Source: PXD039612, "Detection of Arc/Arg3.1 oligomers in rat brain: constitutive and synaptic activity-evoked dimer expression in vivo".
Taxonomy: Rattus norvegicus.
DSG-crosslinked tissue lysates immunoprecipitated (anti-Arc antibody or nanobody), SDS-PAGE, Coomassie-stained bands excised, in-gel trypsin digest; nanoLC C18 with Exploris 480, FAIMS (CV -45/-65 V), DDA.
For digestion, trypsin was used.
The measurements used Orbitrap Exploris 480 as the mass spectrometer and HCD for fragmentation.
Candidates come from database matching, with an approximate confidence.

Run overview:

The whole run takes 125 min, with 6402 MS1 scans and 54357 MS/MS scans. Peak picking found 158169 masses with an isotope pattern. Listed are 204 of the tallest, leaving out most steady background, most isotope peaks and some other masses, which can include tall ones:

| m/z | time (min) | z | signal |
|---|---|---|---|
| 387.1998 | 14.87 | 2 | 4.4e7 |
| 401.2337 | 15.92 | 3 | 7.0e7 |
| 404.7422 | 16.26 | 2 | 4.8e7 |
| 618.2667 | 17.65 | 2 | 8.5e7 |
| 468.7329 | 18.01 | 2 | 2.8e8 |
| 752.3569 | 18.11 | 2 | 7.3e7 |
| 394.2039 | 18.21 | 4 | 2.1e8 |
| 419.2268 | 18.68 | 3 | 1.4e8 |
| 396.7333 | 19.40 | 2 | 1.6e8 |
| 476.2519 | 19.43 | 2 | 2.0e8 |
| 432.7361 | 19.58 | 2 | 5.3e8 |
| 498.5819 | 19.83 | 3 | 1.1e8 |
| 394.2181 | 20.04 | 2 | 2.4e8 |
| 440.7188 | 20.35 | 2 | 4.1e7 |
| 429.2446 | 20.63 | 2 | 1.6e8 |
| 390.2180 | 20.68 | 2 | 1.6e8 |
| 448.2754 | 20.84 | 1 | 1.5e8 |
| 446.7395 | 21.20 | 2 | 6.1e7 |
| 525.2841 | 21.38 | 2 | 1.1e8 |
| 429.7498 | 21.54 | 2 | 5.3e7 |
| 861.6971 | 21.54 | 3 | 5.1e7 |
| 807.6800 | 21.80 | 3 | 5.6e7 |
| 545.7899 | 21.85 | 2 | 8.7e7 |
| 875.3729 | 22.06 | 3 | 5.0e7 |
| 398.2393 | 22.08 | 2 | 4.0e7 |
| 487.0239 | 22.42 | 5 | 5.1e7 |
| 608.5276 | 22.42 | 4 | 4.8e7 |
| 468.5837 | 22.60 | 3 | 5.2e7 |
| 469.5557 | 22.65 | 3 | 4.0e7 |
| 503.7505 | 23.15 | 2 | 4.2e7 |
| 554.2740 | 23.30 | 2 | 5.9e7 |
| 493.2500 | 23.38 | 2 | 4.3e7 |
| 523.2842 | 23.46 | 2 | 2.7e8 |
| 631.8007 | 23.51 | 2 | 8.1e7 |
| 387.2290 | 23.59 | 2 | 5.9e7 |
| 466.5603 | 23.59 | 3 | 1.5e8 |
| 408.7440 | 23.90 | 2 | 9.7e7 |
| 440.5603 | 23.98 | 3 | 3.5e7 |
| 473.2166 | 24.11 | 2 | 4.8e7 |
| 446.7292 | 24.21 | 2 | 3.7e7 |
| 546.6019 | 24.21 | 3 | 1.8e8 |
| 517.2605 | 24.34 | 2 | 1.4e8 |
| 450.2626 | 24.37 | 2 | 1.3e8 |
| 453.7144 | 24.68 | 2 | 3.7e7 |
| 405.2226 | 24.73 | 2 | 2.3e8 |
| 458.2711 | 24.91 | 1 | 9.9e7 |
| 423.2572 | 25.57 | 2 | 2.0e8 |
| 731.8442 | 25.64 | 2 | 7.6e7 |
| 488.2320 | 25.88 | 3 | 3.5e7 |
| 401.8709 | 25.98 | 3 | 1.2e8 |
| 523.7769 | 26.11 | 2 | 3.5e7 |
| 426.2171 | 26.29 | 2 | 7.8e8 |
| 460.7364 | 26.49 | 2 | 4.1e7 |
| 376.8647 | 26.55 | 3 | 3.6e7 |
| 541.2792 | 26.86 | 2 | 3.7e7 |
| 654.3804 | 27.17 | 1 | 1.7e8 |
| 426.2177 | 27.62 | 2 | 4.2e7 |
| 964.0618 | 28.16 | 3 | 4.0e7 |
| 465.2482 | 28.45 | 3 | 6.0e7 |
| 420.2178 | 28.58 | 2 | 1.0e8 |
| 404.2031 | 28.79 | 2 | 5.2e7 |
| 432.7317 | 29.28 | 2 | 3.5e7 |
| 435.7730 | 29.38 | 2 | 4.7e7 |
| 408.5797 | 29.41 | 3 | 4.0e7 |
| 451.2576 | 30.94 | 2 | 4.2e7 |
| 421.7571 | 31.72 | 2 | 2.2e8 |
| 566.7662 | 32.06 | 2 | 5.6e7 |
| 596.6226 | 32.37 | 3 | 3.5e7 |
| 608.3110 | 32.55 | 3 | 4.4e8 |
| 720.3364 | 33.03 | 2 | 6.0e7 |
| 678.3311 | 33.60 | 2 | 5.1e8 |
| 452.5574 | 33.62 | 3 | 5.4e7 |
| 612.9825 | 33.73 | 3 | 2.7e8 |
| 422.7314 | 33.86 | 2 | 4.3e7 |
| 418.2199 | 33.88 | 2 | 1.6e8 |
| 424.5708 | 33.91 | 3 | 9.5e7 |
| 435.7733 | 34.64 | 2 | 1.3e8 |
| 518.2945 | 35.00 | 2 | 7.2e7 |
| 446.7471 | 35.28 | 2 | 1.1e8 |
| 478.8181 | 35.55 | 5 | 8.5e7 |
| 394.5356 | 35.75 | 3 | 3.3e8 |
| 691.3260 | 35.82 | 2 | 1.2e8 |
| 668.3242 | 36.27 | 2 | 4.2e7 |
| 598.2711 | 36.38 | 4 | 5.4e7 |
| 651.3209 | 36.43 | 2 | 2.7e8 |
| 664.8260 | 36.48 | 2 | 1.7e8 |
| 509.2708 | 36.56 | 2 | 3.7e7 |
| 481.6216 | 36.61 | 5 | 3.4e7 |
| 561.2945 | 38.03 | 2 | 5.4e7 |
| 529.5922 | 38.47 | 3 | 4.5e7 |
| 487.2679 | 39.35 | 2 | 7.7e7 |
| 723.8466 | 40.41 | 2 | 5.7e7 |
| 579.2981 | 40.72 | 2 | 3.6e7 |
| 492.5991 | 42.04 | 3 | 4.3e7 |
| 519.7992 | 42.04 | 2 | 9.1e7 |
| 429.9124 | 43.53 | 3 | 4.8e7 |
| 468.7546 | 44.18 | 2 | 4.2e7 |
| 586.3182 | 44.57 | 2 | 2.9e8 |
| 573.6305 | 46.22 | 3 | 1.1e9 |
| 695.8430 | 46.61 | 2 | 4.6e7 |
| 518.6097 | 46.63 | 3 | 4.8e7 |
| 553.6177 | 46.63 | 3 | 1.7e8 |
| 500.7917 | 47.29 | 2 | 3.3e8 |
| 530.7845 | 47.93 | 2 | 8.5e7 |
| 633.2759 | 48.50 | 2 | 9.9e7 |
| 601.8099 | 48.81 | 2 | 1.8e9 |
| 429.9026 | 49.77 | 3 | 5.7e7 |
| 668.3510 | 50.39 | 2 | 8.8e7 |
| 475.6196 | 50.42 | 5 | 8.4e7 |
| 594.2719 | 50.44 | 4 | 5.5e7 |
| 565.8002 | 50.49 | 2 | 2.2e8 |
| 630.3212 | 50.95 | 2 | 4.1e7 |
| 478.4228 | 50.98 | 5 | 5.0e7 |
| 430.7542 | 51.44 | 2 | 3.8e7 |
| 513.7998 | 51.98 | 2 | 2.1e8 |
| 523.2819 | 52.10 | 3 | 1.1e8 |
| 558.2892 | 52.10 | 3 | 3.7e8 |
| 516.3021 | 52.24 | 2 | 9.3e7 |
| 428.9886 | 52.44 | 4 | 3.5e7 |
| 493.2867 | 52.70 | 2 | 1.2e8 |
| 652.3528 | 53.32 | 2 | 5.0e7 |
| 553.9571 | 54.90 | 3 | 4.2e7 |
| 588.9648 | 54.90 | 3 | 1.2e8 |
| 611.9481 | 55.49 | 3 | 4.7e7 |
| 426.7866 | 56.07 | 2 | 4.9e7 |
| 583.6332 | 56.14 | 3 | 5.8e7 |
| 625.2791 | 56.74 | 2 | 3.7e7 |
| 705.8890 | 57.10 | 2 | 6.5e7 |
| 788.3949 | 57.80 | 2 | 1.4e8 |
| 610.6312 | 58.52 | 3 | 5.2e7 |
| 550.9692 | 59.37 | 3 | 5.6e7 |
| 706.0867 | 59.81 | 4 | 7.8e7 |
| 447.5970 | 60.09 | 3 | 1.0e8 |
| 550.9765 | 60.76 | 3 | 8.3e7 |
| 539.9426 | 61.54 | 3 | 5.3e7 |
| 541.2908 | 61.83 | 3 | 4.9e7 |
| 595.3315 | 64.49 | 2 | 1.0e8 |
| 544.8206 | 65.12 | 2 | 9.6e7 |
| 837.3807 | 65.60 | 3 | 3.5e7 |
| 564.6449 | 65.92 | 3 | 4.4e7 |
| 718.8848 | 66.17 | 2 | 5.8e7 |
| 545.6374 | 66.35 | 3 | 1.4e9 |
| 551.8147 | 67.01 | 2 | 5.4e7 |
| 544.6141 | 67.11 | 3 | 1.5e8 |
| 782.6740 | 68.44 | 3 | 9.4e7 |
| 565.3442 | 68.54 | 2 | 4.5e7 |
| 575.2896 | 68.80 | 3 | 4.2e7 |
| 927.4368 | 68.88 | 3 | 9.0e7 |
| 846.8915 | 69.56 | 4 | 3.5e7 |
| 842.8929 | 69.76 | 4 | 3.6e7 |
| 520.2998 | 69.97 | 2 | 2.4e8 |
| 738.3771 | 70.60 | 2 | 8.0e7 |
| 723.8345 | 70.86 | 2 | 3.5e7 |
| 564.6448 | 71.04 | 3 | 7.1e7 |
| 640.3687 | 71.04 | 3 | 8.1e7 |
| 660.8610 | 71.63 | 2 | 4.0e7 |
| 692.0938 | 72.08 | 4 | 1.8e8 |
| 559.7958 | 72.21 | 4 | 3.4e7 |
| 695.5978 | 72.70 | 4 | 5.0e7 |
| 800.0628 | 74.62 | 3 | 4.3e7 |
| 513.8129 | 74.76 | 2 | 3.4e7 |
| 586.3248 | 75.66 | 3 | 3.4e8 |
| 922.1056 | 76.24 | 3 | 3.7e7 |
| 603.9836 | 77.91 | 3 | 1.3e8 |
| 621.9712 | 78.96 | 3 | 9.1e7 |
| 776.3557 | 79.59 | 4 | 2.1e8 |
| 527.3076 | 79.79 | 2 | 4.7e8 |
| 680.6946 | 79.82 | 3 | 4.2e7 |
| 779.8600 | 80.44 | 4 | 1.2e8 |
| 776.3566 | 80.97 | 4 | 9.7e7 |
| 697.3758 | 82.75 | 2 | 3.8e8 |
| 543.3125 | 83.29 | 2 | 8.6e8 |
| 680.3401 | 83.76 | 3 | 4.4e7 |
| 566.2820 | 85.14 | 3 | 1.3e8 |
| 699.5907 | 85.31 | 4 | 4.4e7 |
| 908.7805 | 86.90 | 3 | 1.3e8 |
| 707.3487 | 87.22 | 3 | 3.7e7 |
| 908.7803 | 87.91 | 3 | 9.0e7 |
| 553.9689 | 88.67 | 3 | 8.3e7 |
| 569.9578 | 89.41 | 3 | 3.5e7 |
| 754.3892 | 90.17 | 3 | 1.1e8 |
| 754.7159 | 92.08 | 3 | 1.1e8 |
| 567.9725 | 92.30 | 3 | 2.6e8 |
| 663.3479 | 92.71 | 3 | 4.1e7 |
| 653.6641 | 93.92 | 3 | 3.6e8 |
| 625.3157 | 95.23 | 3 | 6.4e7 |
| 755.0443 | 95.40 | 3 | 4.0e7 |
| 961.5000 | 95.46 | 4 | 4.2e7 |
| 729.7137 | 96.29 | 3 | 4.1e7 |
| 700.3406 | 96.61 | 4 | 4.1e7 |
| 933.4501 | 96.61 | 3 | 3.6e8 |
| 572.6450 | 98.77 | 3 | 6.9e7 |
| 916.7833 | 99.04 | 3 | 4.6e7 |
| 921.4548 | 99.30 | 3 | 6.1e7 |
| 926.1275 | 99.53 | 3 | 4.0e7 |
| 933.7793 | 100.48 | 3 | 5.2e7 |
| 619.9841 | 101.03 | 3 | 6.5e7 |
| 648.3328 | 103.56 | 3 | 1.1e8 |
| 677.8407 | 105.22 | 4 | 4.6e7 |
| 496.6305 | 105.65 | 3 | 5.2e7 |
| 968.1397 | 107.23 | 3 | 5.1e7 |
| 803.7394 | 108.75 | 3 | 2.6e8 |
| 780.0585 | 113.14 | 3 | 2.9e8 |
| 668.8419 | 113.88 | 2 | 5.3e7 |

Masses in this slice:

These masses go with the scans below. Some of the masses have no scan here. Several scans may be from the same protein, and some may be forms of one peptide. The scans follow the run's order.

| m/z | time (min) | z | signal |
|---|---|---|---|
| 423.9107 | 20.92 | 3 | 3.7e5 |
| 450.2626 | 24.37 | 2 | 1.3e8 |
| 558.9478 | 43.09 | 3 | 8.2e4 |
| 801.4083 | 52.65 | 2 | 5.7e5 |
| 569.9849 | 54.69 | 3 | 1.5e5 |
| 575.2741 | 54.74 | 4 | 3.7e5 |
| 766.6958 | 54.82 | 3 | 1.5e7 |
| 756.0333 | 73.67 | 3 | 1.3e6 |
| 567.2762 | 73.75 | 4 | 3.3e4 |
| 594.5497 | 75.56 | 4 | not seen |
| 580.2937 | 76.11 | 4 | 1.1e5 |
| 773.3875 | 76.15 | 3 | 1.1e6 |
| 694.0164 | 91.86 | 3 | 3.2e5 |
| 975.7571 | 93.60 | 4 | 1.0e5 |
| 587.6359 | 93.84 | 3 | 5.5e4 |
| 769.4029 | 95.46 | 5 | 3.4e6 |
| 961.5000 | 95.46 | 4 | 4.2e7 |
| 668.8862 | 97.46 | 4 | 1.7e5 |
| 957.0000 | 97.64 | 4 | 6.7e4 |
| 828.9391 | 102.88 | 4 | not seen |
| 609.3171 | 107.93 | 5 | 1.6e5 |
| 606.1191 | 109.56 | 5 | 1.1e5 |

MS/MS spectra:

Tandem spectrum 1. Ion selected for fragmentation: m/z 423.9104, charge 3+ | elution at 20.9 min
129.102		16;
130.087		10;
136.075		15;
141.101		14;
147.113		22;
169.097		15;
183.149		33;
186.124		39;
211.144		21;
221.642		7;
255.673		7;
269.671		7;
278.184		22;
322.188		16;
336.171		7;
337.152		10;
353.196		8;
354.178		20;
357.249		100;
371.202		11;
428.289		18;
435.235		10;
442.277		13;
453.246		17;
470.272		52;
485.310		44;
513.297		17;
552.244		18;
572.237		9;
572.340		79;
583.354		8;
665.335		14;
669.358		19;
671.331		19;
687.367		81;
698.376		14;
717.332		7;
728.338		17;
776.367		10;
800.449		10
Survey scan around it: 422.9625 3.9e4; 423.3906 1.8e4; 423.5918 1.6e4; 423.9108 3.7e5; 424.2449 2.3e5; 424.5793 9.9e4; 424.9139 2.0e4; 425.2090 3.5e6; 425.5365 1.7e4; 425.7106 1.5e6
Best hit: [+57.0215]-GQKVLDSGAPIK [about even, 55%]; GQK[+57.0215]VLDSGAPIK [less likely, 15%]
Fragment ions (top candidate): y1 +K 147.113, y3 +PI 357.249, y4 +A 428.289, y5 +G 485.310, y6 +S 572.340, y7 +D 687.367, y8 +L 800.449, b3 +[+57.0215]-GQK 371.202, b4 +V 470.272, b5 +L 583.354, b6 +D 698.376, y1-H2O 129.102, y1-NH3 130.087, y7-H2O 669.358, b3-H2O 353.196, b3-NH3 354.178, b4-NH3 453.246, a4 442.277, int(AP-CO) 141.101, int(AP) 169.097, int(PI-CO) 183.149, int(PI) 211.144

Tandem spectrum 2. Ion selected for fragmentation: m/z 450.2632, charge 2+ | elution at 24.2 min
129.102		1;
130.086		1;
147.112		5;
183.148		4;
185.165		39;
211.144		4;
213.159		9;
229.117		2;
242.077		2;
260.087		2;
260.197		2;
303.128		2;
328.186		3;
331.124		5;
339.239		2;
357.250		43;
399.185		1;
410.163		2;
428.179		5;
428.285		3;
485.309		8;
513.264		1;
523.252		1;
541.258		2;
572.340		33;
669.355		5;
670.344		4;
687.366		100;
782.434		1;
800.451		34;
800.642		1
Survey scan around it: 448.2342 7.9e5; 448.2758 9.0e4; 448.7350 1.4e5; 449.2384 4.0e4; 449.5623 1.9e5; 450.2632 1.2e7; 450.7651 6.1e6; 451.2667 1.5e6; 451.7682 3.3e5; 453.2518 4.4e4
Best hit: VLDSGAPIK [almost certain, 99%]
Fragment ions: y1 +K 147.112, y2 +I 260.197, y3 +P 357.250, y4 +A 428.285, y5 +G 485.309, y6 +S 572.340, y7 +D 687.366, y8 +L 800.451, b2 +VL 213.159, b3 +D 328.186, y1-H2O 129.102, y1-NH3 130.086, y3-H2O 339.239, y7-H2O 669.355, y7-NH3 670.344, y8-H2O 782.434, a2 185.165, int(PI-CO) 183.148, int(PI) 211.144, int(LD) 229.117, int(DSG-H2O) 242.077, int(DSG) 260.087, int(DSGA) 331.124

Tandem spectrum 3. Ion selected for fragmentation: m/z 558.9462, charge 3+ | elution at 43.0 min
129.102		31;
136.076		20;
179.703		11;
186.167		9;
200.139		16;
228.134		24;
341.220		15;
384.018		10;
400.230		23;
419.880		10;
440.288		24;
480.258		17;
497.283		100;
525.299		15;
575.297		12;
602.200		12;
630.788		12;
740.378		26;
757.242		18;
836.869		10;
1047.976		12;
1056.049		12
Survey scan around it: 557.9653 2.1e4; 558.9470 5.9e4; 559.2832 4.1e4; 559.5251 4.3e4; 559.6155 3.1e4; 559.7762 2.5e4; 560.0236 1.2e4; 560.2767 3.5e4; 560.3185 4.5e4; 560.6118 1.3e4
Best hit: [+57.0215]-VALVYGQM[+15.9949]NEPPGAR [about even, 40%]
Fragment ions: y4 400.230, y5 +P 497.283, y7 +NE 740.378, b2 +[+57.0215]-VA 228.134, b3 +L 341.220, b4 +V 440.288, y5-NH3 480.258, a1 129.102, a2 200.139, immonium Y 136.076

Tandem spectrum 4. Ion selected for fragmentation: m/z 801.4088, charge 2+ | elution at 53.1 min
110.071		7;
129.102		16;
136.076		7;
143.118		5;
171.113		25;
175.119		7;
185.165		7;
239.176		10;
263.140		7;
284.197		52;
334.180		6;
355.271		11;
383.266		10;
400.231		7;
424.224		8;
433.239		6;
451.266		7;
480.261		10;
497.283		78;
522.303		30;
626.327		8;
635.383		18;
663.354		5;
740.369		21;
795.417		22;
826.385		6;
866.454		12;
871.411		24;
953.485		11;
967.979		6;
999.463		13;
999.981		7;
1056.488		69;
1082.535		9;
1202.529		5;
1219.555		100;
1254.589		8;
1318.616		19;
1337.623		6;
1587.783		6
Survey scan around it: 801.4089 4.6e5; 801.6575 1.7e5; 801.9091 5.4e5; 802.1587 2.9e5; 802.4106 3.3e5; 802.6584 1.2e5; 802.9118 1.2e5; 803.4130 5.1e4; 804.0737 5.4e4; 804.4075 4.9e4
Best hit: VALVYGQMNEPPGAR [almost certain, 99%]
Fragment ions: y1 +R 175.119, y4 +PGA 400.231, y5 +P 497.283, y6 +E 626.327, y7 +N 740.369, y8 +M 871.411, y9 +Q 999.463, y10 +G 1056.488, y11 +Y 1219.555, y12 +V 1318.616, b2 +VA 171.113, b3 +L 284.197, b4 +V 383.266, y5-NH3 480.261, y11-NH3 1202.529, a2 143.118, a4 355.271, int(VY) 263.140, immonium Y 136.076

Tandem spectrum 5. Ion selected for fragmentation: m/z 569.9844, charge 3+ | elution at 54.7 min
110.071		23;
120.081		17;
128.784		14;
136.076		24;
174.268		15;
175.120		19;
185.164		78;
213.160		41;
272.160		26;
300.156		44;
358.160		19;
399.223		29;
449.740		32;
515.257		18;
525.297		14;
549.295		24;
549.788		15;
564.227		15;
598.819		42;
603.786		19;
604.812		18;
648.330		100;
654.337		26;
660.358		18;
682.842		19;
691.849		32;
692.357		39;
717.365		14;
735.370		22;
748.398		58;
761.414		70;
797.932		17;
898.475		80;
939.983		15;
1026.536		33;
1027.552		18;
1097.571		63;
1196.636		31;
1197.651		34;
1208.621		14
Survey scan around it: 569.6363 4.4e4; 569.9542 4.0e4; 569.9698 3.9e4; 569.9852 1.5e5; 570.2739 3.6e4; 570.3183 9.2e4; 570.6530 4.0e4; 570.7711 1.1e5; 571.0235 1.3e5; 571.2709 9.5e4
Best hit: LVLE[+57.0215]VAQHLGESTVR [highly likely, 90%]
Fragment ions: y1 +R 175.120, y6 648.330, y7 +L 761.414, y8 +H 898.475, y8++ 449.740, y9 +Q 1026.536, y10 +A 1097.571, y10++ 549.295, y11 +V 1196.636, y11++ 598.819, y12++ +E[+57.0215] 691.849, y13++ +L 748.398, y14++ +V 797.932, b2 +LV 213.160, y12-H2O++ 682.842, a2 185.164, int(LE[+57.0215]-CO) 272.160, int(LE[+57.0215]) 300.156, int(VLE[+57.0215]) 399.223, immonium H 110.071

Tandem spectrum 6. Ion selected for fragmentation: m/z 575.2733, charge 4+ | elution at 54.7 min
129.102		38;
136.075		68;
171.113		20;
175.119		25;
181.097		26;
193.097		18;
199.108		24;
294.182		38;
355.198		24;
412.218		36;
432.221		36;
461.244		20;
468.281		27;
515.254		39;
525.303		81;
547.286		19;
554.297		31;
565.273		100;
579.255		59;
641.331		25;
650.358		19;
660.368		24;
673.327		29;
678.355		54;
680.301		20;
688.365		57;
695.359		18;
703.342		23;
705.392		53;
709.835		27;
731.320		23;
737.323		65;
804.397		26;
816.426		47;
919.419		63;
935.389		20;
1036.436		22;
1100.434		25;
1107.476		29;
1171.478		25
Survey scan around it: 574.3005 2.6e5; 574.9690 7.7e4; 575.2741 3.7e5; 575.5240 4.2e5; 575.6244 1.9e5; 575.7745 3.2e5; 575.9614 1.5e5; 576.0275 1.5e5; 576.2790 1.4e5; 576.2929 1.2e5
Best hit: IPSAVGYQPTLATDM[+15.9949]GTM[+15.9949]QER [almost certain, 99%]
Fragment ions: y1 +R 175.119, y3 +QE 432.221, y4 +M[+15.9949] 579.255, y5 +T 680.301, y6 +G 737.323, y9 +TDM[+15.9949] 1100.434, y10 +A 1171.478, b5 468.281, b6 +G 525.303, b7 +Y 688.365, b8 +Q 816.426, y4-CH4SO 515.254, y6-CH4SO 673.327, y8-CH4SO 935.389, y9-CH4SO 1036.436, y10-CH4SO 1107.476, a7 660.368, int(PSAV) 355.198, int(PSAVG) 412.218, immonium Y 136.075

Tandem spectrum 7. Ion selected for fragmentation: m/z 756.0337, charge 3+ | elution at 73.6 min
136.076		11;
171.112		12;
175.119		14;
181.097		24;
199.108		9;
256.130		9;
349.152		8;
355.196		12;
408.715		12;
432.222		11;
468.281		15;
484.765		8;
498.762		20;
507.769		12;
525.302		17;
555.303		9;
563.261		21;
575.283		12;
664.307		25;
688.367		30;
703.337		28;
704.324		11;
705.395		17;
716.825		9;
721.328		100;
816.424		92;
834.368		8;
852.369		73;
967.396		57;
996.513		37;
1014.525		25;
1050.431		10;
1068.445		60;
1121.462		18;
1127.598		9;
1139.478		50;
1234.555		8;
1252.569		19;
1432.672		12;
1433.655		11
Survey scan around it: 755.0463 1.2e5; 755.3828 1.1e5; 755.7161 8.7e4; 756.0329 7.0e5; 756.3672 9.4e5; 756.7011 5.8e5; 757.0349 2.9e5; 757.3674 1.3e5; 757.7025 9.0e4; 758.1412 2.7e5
Against scan 6, this peptide measures about 31.98 Da lighter. Recurring here: that scan's b5, b6, b7, b8, y1 and y3. Shifted by that mass: that scan's y9 to 1068.445, y10 to 1139.478.
Best hit: IPSAVGYQPTLATDMGTMQER [highly likely, 95%]
Fragment ions: y1 +R 175.119, y3 +QE 432.222, y4 +M 563.261, y5 +T 664.307, y6 +G 721.328, y7 +M 852.369, y8 +D 967.396, y9 +T 1068.445, y10 +A 1139.478, y11 +L 1252.569, b5 468.281, b6 +G 525.302, b7 +Y 688.367, b8 +Q 816.424, b10 +PT 1014.525, b11 +L 1127.598, y9-H2O 1050.431, y10-H2O 1121.462, y11-H2O 1234.555, y13-H2O++ 716.825, b10-H2O 996.513, int(AV) 171.112, int(PT-H2O) 181.097, int(PT) 199.108, int(PSA) 256.130, int(GYQ) 349.152, int(PSAV) 355.196, int(PSAVGY) 575.283, immonium Y 136.076

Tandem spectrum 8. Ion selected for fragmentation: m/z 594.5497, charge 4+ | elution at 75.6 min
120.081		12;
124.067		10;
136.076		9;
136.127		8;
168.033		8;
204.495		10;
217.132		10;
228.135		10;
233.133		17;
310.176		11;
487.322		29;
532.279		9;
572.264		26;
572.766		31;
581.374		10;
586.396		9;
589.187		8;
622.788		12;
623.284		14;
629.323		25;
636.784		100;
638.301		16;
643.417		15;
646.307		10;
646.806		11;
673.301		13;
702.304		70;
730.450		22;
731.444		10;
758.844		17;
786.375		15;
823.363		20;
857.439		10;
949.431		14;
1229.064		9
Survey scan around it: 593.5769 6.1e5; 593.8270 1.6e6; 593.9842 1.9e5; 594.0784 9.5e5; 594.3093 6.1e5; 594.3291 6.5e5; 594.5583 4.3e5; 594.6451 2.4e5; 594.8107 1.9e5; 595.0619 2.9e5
Best hit: TREGNDLYH[+57.0215]EMIESGVINLK [more likely than not, 70%]
Fragment ions: y4 487.322, y5 +V 586.396, y6 +G 643.417, y7 +S 730.450, b6 673.301, b7 +L 786.375, b8 +Y 949.431, b9++ +H[+57.0215] 572.264, b10++ +E 636.784, b11++ +M 702.304, b12++ +I 758.844, b13++ +E 823.363, int(IN) 228.135, immonium Y 136.076, b9++ M+1 572.766

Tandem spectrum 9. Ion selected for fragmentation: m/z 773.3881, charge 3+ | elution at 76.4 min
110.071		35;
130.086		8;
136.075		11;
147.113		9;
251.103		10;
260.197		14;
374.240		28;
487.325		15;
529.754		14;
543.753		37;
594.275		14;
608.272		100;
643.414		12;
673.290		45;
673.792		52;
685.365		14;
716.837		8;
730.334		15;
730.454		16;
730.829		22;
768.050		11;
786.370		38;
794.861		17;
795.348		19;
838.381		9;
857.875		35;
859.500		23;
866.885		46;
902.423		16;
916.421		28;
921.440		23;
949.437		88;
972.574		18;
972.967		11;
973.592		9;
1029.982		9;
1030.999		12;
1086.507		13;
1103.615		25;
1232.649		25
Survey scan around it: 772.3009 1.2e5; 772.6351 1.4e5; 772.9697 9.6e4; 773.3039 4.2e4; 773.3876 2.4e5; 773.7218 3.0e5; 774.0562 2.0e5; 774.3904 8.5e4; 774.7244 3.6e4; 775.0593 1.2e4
Best hit: TREGNDLYHEMIESGVINLK [almost certain, 99%]
Fragment ions: y1 +K 147.113, y2 +L 260.197, y3 +N 374.240, y4 +I 487.325, y6 +GV 643.414, y7 +S 730.454, y8 +E 859.500, y9 +I 972.574, y10 +M 1103.615, y11 +E 1232.649, y12++ +H 685.365, y18++ 1030.999, b6 673.290, b7 +L 786.370, b8 +Y 949.437, b9 +H 1086.507, b9++ 543.753, b10++ +E 608.272, b11++ +M 673.792, b12++ +I 730.334, b13++ +E 794.861, b14++ +S 838.381, b15++ +G 866.885, b16++ +V 916.421, b17++ +I 972.967, b18++ +N 1029.982, y1-NH3 130.086, b15-H2O++ 857.875, a8 921.440, immonium H 110.071, immonium Y 136.075

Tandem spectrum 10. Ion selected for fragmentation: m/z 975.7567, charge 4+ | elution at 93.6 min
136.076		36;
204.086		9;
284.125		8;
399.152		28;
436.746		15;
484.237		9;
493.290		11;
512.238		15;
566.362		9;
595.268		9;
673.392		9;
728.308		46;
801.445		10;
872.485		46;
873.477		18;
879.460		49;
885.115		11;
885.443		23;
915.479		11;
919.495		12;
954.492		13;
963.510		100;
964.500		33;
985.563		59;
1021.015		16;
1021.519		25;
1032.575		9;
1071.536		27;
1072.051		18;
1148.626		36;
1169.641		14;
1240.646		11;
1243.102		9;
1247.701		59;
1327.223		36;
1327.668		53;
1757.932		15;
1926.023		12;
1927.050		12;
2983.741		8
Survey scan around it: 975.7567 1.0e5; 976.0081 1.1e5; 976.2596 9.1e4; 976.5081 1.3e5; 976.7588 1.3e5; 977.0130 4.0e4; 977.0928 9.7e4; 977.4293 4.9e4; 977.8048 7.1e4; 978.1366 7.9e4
Best hit: KGSITSVQAIYVPADDLTDPAPATTFAHLD[+57.0215]ATTVLSR [less likely, 35%]
Fragment ions: y8 919.495, y9 +L 1032.575, y10 +H 1169.641, y11 +A 1240.646, y16 1757.932, y16++ 879.460, y18 +PA 1926.023, y18++ 963.510, y19++ +D 1021.015, y20++ +T 1071.536, y23++ +DDL 1243.102, y25+++ +PA 885.115, b7 673.392, b8 +Q 801.445, b9 +A 872.485, b9++ 436.746, b10 +I 985.563, b10++ 493.290, b11 +Y 1148.626, b12 +V 1247.701, b21++ 1072.051, y18-H2O++ 954.492, int(PAD) 284.125, int(PADD) 399.152, int(PADDL) 512.238, immonium Y 136.076, y25+++ M+1 885.443, y19++ M+1 1021.519

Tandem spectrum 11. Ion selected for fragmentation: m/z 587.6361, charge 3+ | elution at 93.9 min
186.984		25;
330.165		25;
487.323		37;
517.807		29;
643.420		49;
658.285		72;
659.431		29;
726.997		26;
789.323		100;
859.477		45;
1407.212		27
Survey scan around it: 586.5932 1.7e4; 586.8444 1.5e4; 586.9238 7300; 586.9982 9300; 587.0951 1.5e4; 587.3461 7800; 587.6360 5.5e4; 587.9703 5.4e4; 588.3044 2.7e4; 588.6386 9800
Best hit: DLYHEMIESGVINLK [highly likely, 90%]
Fragment ions: y4 487.323, y6 +GV 643.420, y8 +ES 859.477, b5 658.285, b6 +M 789.323, int(IES) 330.165

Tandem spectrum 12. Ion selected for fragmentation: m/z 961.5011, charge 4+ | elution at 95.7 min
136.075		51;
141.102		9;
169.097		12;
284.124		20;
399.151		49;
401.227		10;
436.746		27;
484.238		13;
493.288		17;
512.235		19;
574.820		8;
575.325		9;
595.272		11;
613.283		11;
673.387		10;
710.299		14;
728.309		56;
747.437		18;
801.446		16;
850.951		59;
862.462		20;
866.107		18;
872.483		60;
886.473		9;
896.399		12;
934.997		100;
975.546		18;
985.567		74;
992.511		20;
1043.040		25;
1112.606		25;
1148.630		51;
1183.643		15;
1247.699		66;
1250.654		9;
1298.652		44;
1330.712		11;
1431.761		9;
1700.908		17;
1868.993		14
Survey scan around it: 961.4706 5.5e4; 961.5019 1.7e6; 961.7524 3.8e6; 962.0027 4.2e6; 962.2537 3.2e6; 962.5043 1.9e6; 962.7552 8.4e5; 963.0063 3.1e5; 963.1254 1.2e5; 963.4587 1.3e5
Best hit: KGSITSVQAIYVPADDLTDPAPATTFAHLDATTVLSR [almost certain, 99%]
Fragment ions: y7 747.437, y8 +D 862.462, y9 +L 975.546, y10 +H 1112.606, y11 +A 1183.643, y12 +F 1330.712, y13 +T 1431.761, y16 +PAT 1700.908, y16++ 850.951, y17++ +A 886.473, y18 +P 1868.993, y18++ 934.997, y19++ +D 992.511, y20++ +T 1043.040, y25++ 1298.652, y25+++ 866.107, b7 673.387, b8 +Q 801.446, b8++ 401.227, b9 +A 872.483, b9++ 436.746, b10 +I 985.567, b10++ 493.288, b11 +Y 1148.630, b11++ 574.820, b12 +V 1247.699, b2-NH3 169.097, int(PAD) 284.124, int(PADD) 399.151, int(PADDL) 512.235, int(PADDLT) 613.283, immonium Y 136.075, b11++ M+1 575.325

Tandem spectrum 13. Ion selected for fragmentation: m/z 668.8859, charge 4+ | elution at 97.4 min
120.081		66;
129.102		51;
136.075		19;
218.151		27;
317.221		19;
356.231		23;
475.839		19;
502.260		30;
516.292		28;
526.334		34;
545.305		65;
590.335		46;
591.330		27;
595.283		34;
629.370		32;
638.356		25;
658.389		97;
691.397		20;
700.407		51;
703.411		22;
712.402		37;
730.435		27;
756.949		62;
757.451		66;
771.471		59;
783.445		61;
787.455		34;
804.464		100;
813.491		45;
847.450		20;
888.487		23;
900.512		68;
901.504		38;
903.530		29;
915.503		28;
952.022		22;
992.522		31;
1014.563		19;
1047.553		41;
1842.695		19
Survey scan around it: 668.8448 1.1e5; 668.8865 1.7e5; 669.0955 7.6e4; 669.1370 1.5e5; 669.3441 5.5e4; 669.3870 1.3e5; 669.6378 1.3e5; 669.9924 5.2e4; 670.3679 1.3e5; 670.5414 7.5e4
Best hit: GGKIGLFGGAGVGKTVLIM[+15.9949]ELINNVAK [almost certain, 99%]
Fragment ions: y2 +AK 218.151, y3 +V 317.221, y5 +NN 545.305, y6 +I 658.389, y7 +L 771.471, y8 +E 900.512, y9 +M[+15.9949] 1047.553, y18+++ 629.370, b4 356.231, b6 +GL 526.334, b8 +FG 730.435, b9 +G 787.455, b11 +AG 915.503, b12 +V 1014.563, b16++ 700.407, b17++ +L 756.949, b18++ +I 813.491, y1-H2O 129.102, b8-H2O 712.402, b16-H2O++ 691.397, immonium F 120.081, b17++ M+1 757.451

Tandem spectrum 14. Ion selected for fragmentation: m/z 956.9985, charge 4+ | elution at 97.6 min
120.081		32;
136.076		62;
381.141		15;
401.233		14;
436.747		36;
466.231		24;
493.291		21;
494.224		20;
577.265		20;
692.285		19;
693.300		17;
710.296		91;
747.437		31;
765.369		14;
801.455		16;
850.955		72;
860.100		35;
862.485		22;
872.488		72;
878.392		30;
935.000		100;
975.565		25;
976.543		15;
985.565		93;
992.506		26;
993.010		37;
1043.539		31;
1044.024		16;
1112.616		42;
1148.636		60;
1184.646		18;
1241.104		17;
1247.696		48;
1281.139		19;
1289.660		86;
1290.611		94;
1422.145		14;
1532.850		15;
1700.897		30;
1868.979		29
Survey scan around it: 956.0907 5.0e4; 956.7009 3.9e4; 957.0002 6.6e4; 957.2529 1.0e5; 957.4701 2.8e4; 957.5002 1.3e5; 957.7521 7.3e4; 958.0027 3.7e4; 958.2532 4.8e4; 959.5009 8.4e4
Best hit: KGSITSVQAIYVPADDLT[-18.0106]DPAPATTFAHLDATTVLSR [less likely, 15%]; KGSITSVQAIYVPAD[-18.0106]DLTDPAPATTFAHLDATTVLSR [less likely, 10%]; KGSITSVQAIYVPADD[-18.0106]LTDPAPATTFAHLDATTVLSR [less likely, 10%]
Fragment ions (top candidate): y7 747.437, y9 +LD 975.565, y10 +H 1112.616, y16 1700.897, y16++ 850.955, y18 +PA 1868.979, y18++ 935.000, y19++ +D 992.506, y24++ 1241.104, y25++ +P 1289.660, y25+++ 860.100, b8 801.455, b8++ 401.233, b9 +A 872.488, b9++ 436.747, b10 +I 985.565, b10++ 493.291, b11 +Y 1148.636, b12 +V 1247.696, y25-NH3++ 1281.139, immonium F 120.081, immonium Y 136.076, y19++ M+1 993.010

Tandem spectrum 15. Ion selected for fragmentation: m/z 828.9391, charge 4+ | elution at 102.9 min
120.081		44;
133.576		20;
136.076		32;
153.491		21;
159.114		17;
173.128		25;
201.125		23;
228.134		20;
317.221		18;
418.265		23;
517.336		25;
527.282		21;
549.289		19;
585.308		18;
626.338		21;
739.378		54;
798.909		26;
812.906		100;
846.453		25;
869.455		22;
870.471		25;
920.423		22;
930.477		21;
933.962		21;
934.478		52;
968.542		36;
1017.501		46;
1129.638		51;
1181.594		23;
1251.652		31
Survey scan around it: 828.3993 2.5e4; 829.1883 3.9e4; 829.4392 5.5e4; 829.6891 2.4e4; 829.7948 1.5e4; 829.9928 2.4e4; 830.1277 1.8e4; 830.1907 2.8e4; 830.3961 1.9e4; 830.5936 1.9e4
Best hit: TKQFAPIH[+57.0215]AEAPEFIEMSVEQEILVTGIK [less likely, 15%]; TK[+57.0215]QFAPIHAEAPEFIEMSVEQEILVTGIK [less likely, 10%]
Fragment ions (top candidate): y3 +GIK 317.221, y3++ 159.114, y4 +T 418.265, y5 +V 517.336, y10 1129.638, b11 1251.652, b11++ 626.338, b13++ +PE 739.378, b14++ +F 812.906, b15++ +I 869.455, b16++ +E 933.962, y4-NH3++ 201.125, immonium F 120.081

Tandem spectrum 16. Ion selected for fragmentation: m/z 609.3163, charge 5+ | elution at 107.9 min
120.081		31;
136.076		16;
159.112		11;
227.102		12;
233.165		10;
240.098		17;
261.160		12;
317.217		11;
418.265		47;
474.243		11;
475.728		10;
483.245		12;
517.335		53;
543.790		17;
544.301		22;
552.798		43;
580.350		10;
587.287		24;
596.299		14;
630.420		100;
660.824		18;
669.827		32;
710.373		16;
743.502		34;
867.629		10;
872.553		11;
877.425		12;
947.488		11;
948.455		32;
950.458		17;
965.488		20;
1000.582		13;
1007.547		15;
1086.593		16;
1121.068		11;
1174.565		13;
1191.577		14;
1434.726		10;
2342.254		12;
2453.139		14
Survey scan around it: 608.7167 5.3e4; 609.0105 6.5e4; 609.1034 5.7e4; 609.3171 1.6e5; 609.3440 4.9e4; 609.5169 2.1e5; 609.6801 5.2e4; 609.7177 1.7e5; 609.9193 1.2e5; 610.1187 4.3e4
Best hit: QFAPIHAEAPEFIEM[+15.9949]SVEQEILVTGIK [highly likely, 90%]
Fragment ions: y3 +GIK 317.217, y3++ 159.112, y4 +T 418.265, y5 +V 517.335, y6 +L 630.420, y7 +I 743.502, y8 +E 872.553, b9 965.488, b9++ 483.245, b11 +PE 1191.577, b11++ 596.299, b12++ +F 669.827, b8-NH3 877.425, b9-H2O 947.488, b9-NH3 948.455, b9-H2O++ 474.243, b11-NH3 1174.565, b11-H2O++ 587.287, b12-H2O++ 660.824, b13-NH3 1434.726, int(PE) 227.102, int(FI-CO) 233.165, int(FI) 261.160, immonium F 120.081

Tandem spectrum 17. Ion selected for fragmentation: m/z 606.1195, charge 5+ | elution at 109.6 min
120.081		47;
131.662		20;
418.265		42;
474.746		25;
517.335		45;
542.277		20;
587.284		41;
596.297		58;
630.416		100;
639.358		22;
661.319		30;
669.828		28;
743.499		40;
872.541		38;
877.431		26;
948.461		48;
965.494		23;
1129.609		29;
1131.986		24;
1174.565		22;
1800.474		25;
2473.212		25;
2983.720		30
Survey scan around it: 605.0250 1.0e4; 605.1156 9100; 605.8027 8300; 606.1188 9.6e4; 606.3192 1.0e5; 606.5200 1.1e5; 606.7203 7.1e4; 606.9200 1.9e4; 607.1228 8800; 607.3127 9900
Compared with scan 16, this peptide measures about 15.98 Da lighter. The peaks in common include that scan's b9, b11++, b12++, y4, y5, y6, y7 and y8.
Best hit: QFAPIHAEAPEFIEMSVEQEILVTGIK [highly likely, 90%]
Fragment ions: y4 418.265, y5 +V 517.335, y6 +L 630.416, y7 +I 743.499, y8 +E 872.541, b9 965.494, b11++ +PE 596.297, b12++ +F 669.828, b8-NH3 877.431, b9-NH3 948.461, b11-NH3 1174.565, b11-H2O++ 587.284, b12-NH3++ 661.319, immonium F 120.081

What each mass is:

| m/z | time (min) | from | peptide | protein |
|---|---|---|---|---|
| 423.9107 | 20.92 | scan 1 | [+57.0215]-GQKVLDSGAPIK (uncertain) | Atp5f1b, if the peptide is right |
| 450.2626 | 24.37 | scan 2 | VLDSGAPIK | Atp5f1b |
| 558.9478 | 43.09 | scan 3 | [+57.0215]-VALVYGQM[+15.9949]NEPPGAR (only a guess) | Atp5f1b, if the peptide is right |
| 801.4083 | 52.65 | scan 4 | VALVYGQMNEPPGAR | Atp5f1b |
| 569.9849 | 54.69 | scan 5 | LVLE[+57.0215]VAQHLGESTVR | Atp5f1b |
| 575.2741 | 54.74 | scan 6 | IPSAVGYQPTLATDM[+15.9949]GTM[+15.9949]QER | Atp5f1b |
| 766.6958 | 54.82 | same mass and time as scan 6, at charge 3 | IPSAVGYQPTLATDM[+15.9949]GTM[+15.9949]QER | Atp5f1b |
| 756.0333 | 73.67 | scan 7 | IPSAVGYQPTLATDMGTMQER | Atp5f1b |
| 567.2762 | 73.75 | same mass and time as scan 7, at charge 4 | IPSAVGYQPTLATDMGTMQER | Atp5f1b |
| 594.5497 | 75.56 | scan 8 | TREGNDLYH[+57.0215]EMIESGVINLK (uncertain) | Atp5f1b, if the peptide is right |
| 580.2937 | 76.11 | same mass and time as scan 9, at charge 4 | TREGNDLYHEMIESGVINLK | Atp5f1b |
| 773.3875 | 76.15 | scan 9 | TREGNDLYHEMIESGVINLK | Atp5f1b |
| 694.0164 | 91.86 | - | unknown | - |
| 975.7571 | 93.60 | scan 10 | KGSITSVQAIYVPADDLTDPAPATTFAHLD[+57.0215]ATTVLSR (only a guess) | Atp5f1b, if the peptide is right |
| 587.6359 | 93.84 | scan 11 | DLYHEMIESGVINLK | Atp5f1b |
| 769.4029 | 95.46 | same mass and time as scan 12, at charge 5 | KGSITSVQAIYVPADDLTDPAPATTFAHLDATTVLSR | Atp5f1b |
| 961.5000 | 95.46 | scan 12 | KGSITSVQAIYVPADDLTDPAPATTFAHLDATTVLSR | Atp5f1b |
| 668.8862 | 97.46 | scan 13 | GGKIGLFGGAGVGKTVLIM[+15.9949]ELINNVAK | Atp5f1b |
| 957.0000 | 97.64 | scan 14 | KGSITSVQAIYVPADDLT[-18.0106]DPAPATTFAHLDATTVLSR (only a guess) | Atp5f1b, if the peptide is right |
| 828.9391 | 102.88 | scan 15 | TKQFAPIH[+57.0215]AEAPEFIEMSVEQEILVTGIK (only a guess) | Atp5f1b, if the peptide is right |
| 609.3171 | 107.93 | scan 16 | QFAPIHAEAPEFIEM[+15.9949]SVEQEILVTGIK | Atp5f1b |
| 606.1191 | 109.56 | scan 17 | QFAPIHAEAPEFIEMSVEQEILVTGIK | Atp5f1b |

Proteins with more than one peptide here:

- Scans 2, 4, 5, 6, 7, 9, 11, 12, 13, 16 and 17: 9 peptides of ATP synthase F(1) complex catalytic subunit beta, mitochondrial (Atp5f1b, P10719). These scans cover residues 95-109, 125-133, 162-188, 199-225, 240-259, 265-279, 325-345 and 351-387 of its 529 residues. Scans 1, 3, 8, 10, 14 and 15 may belong here too.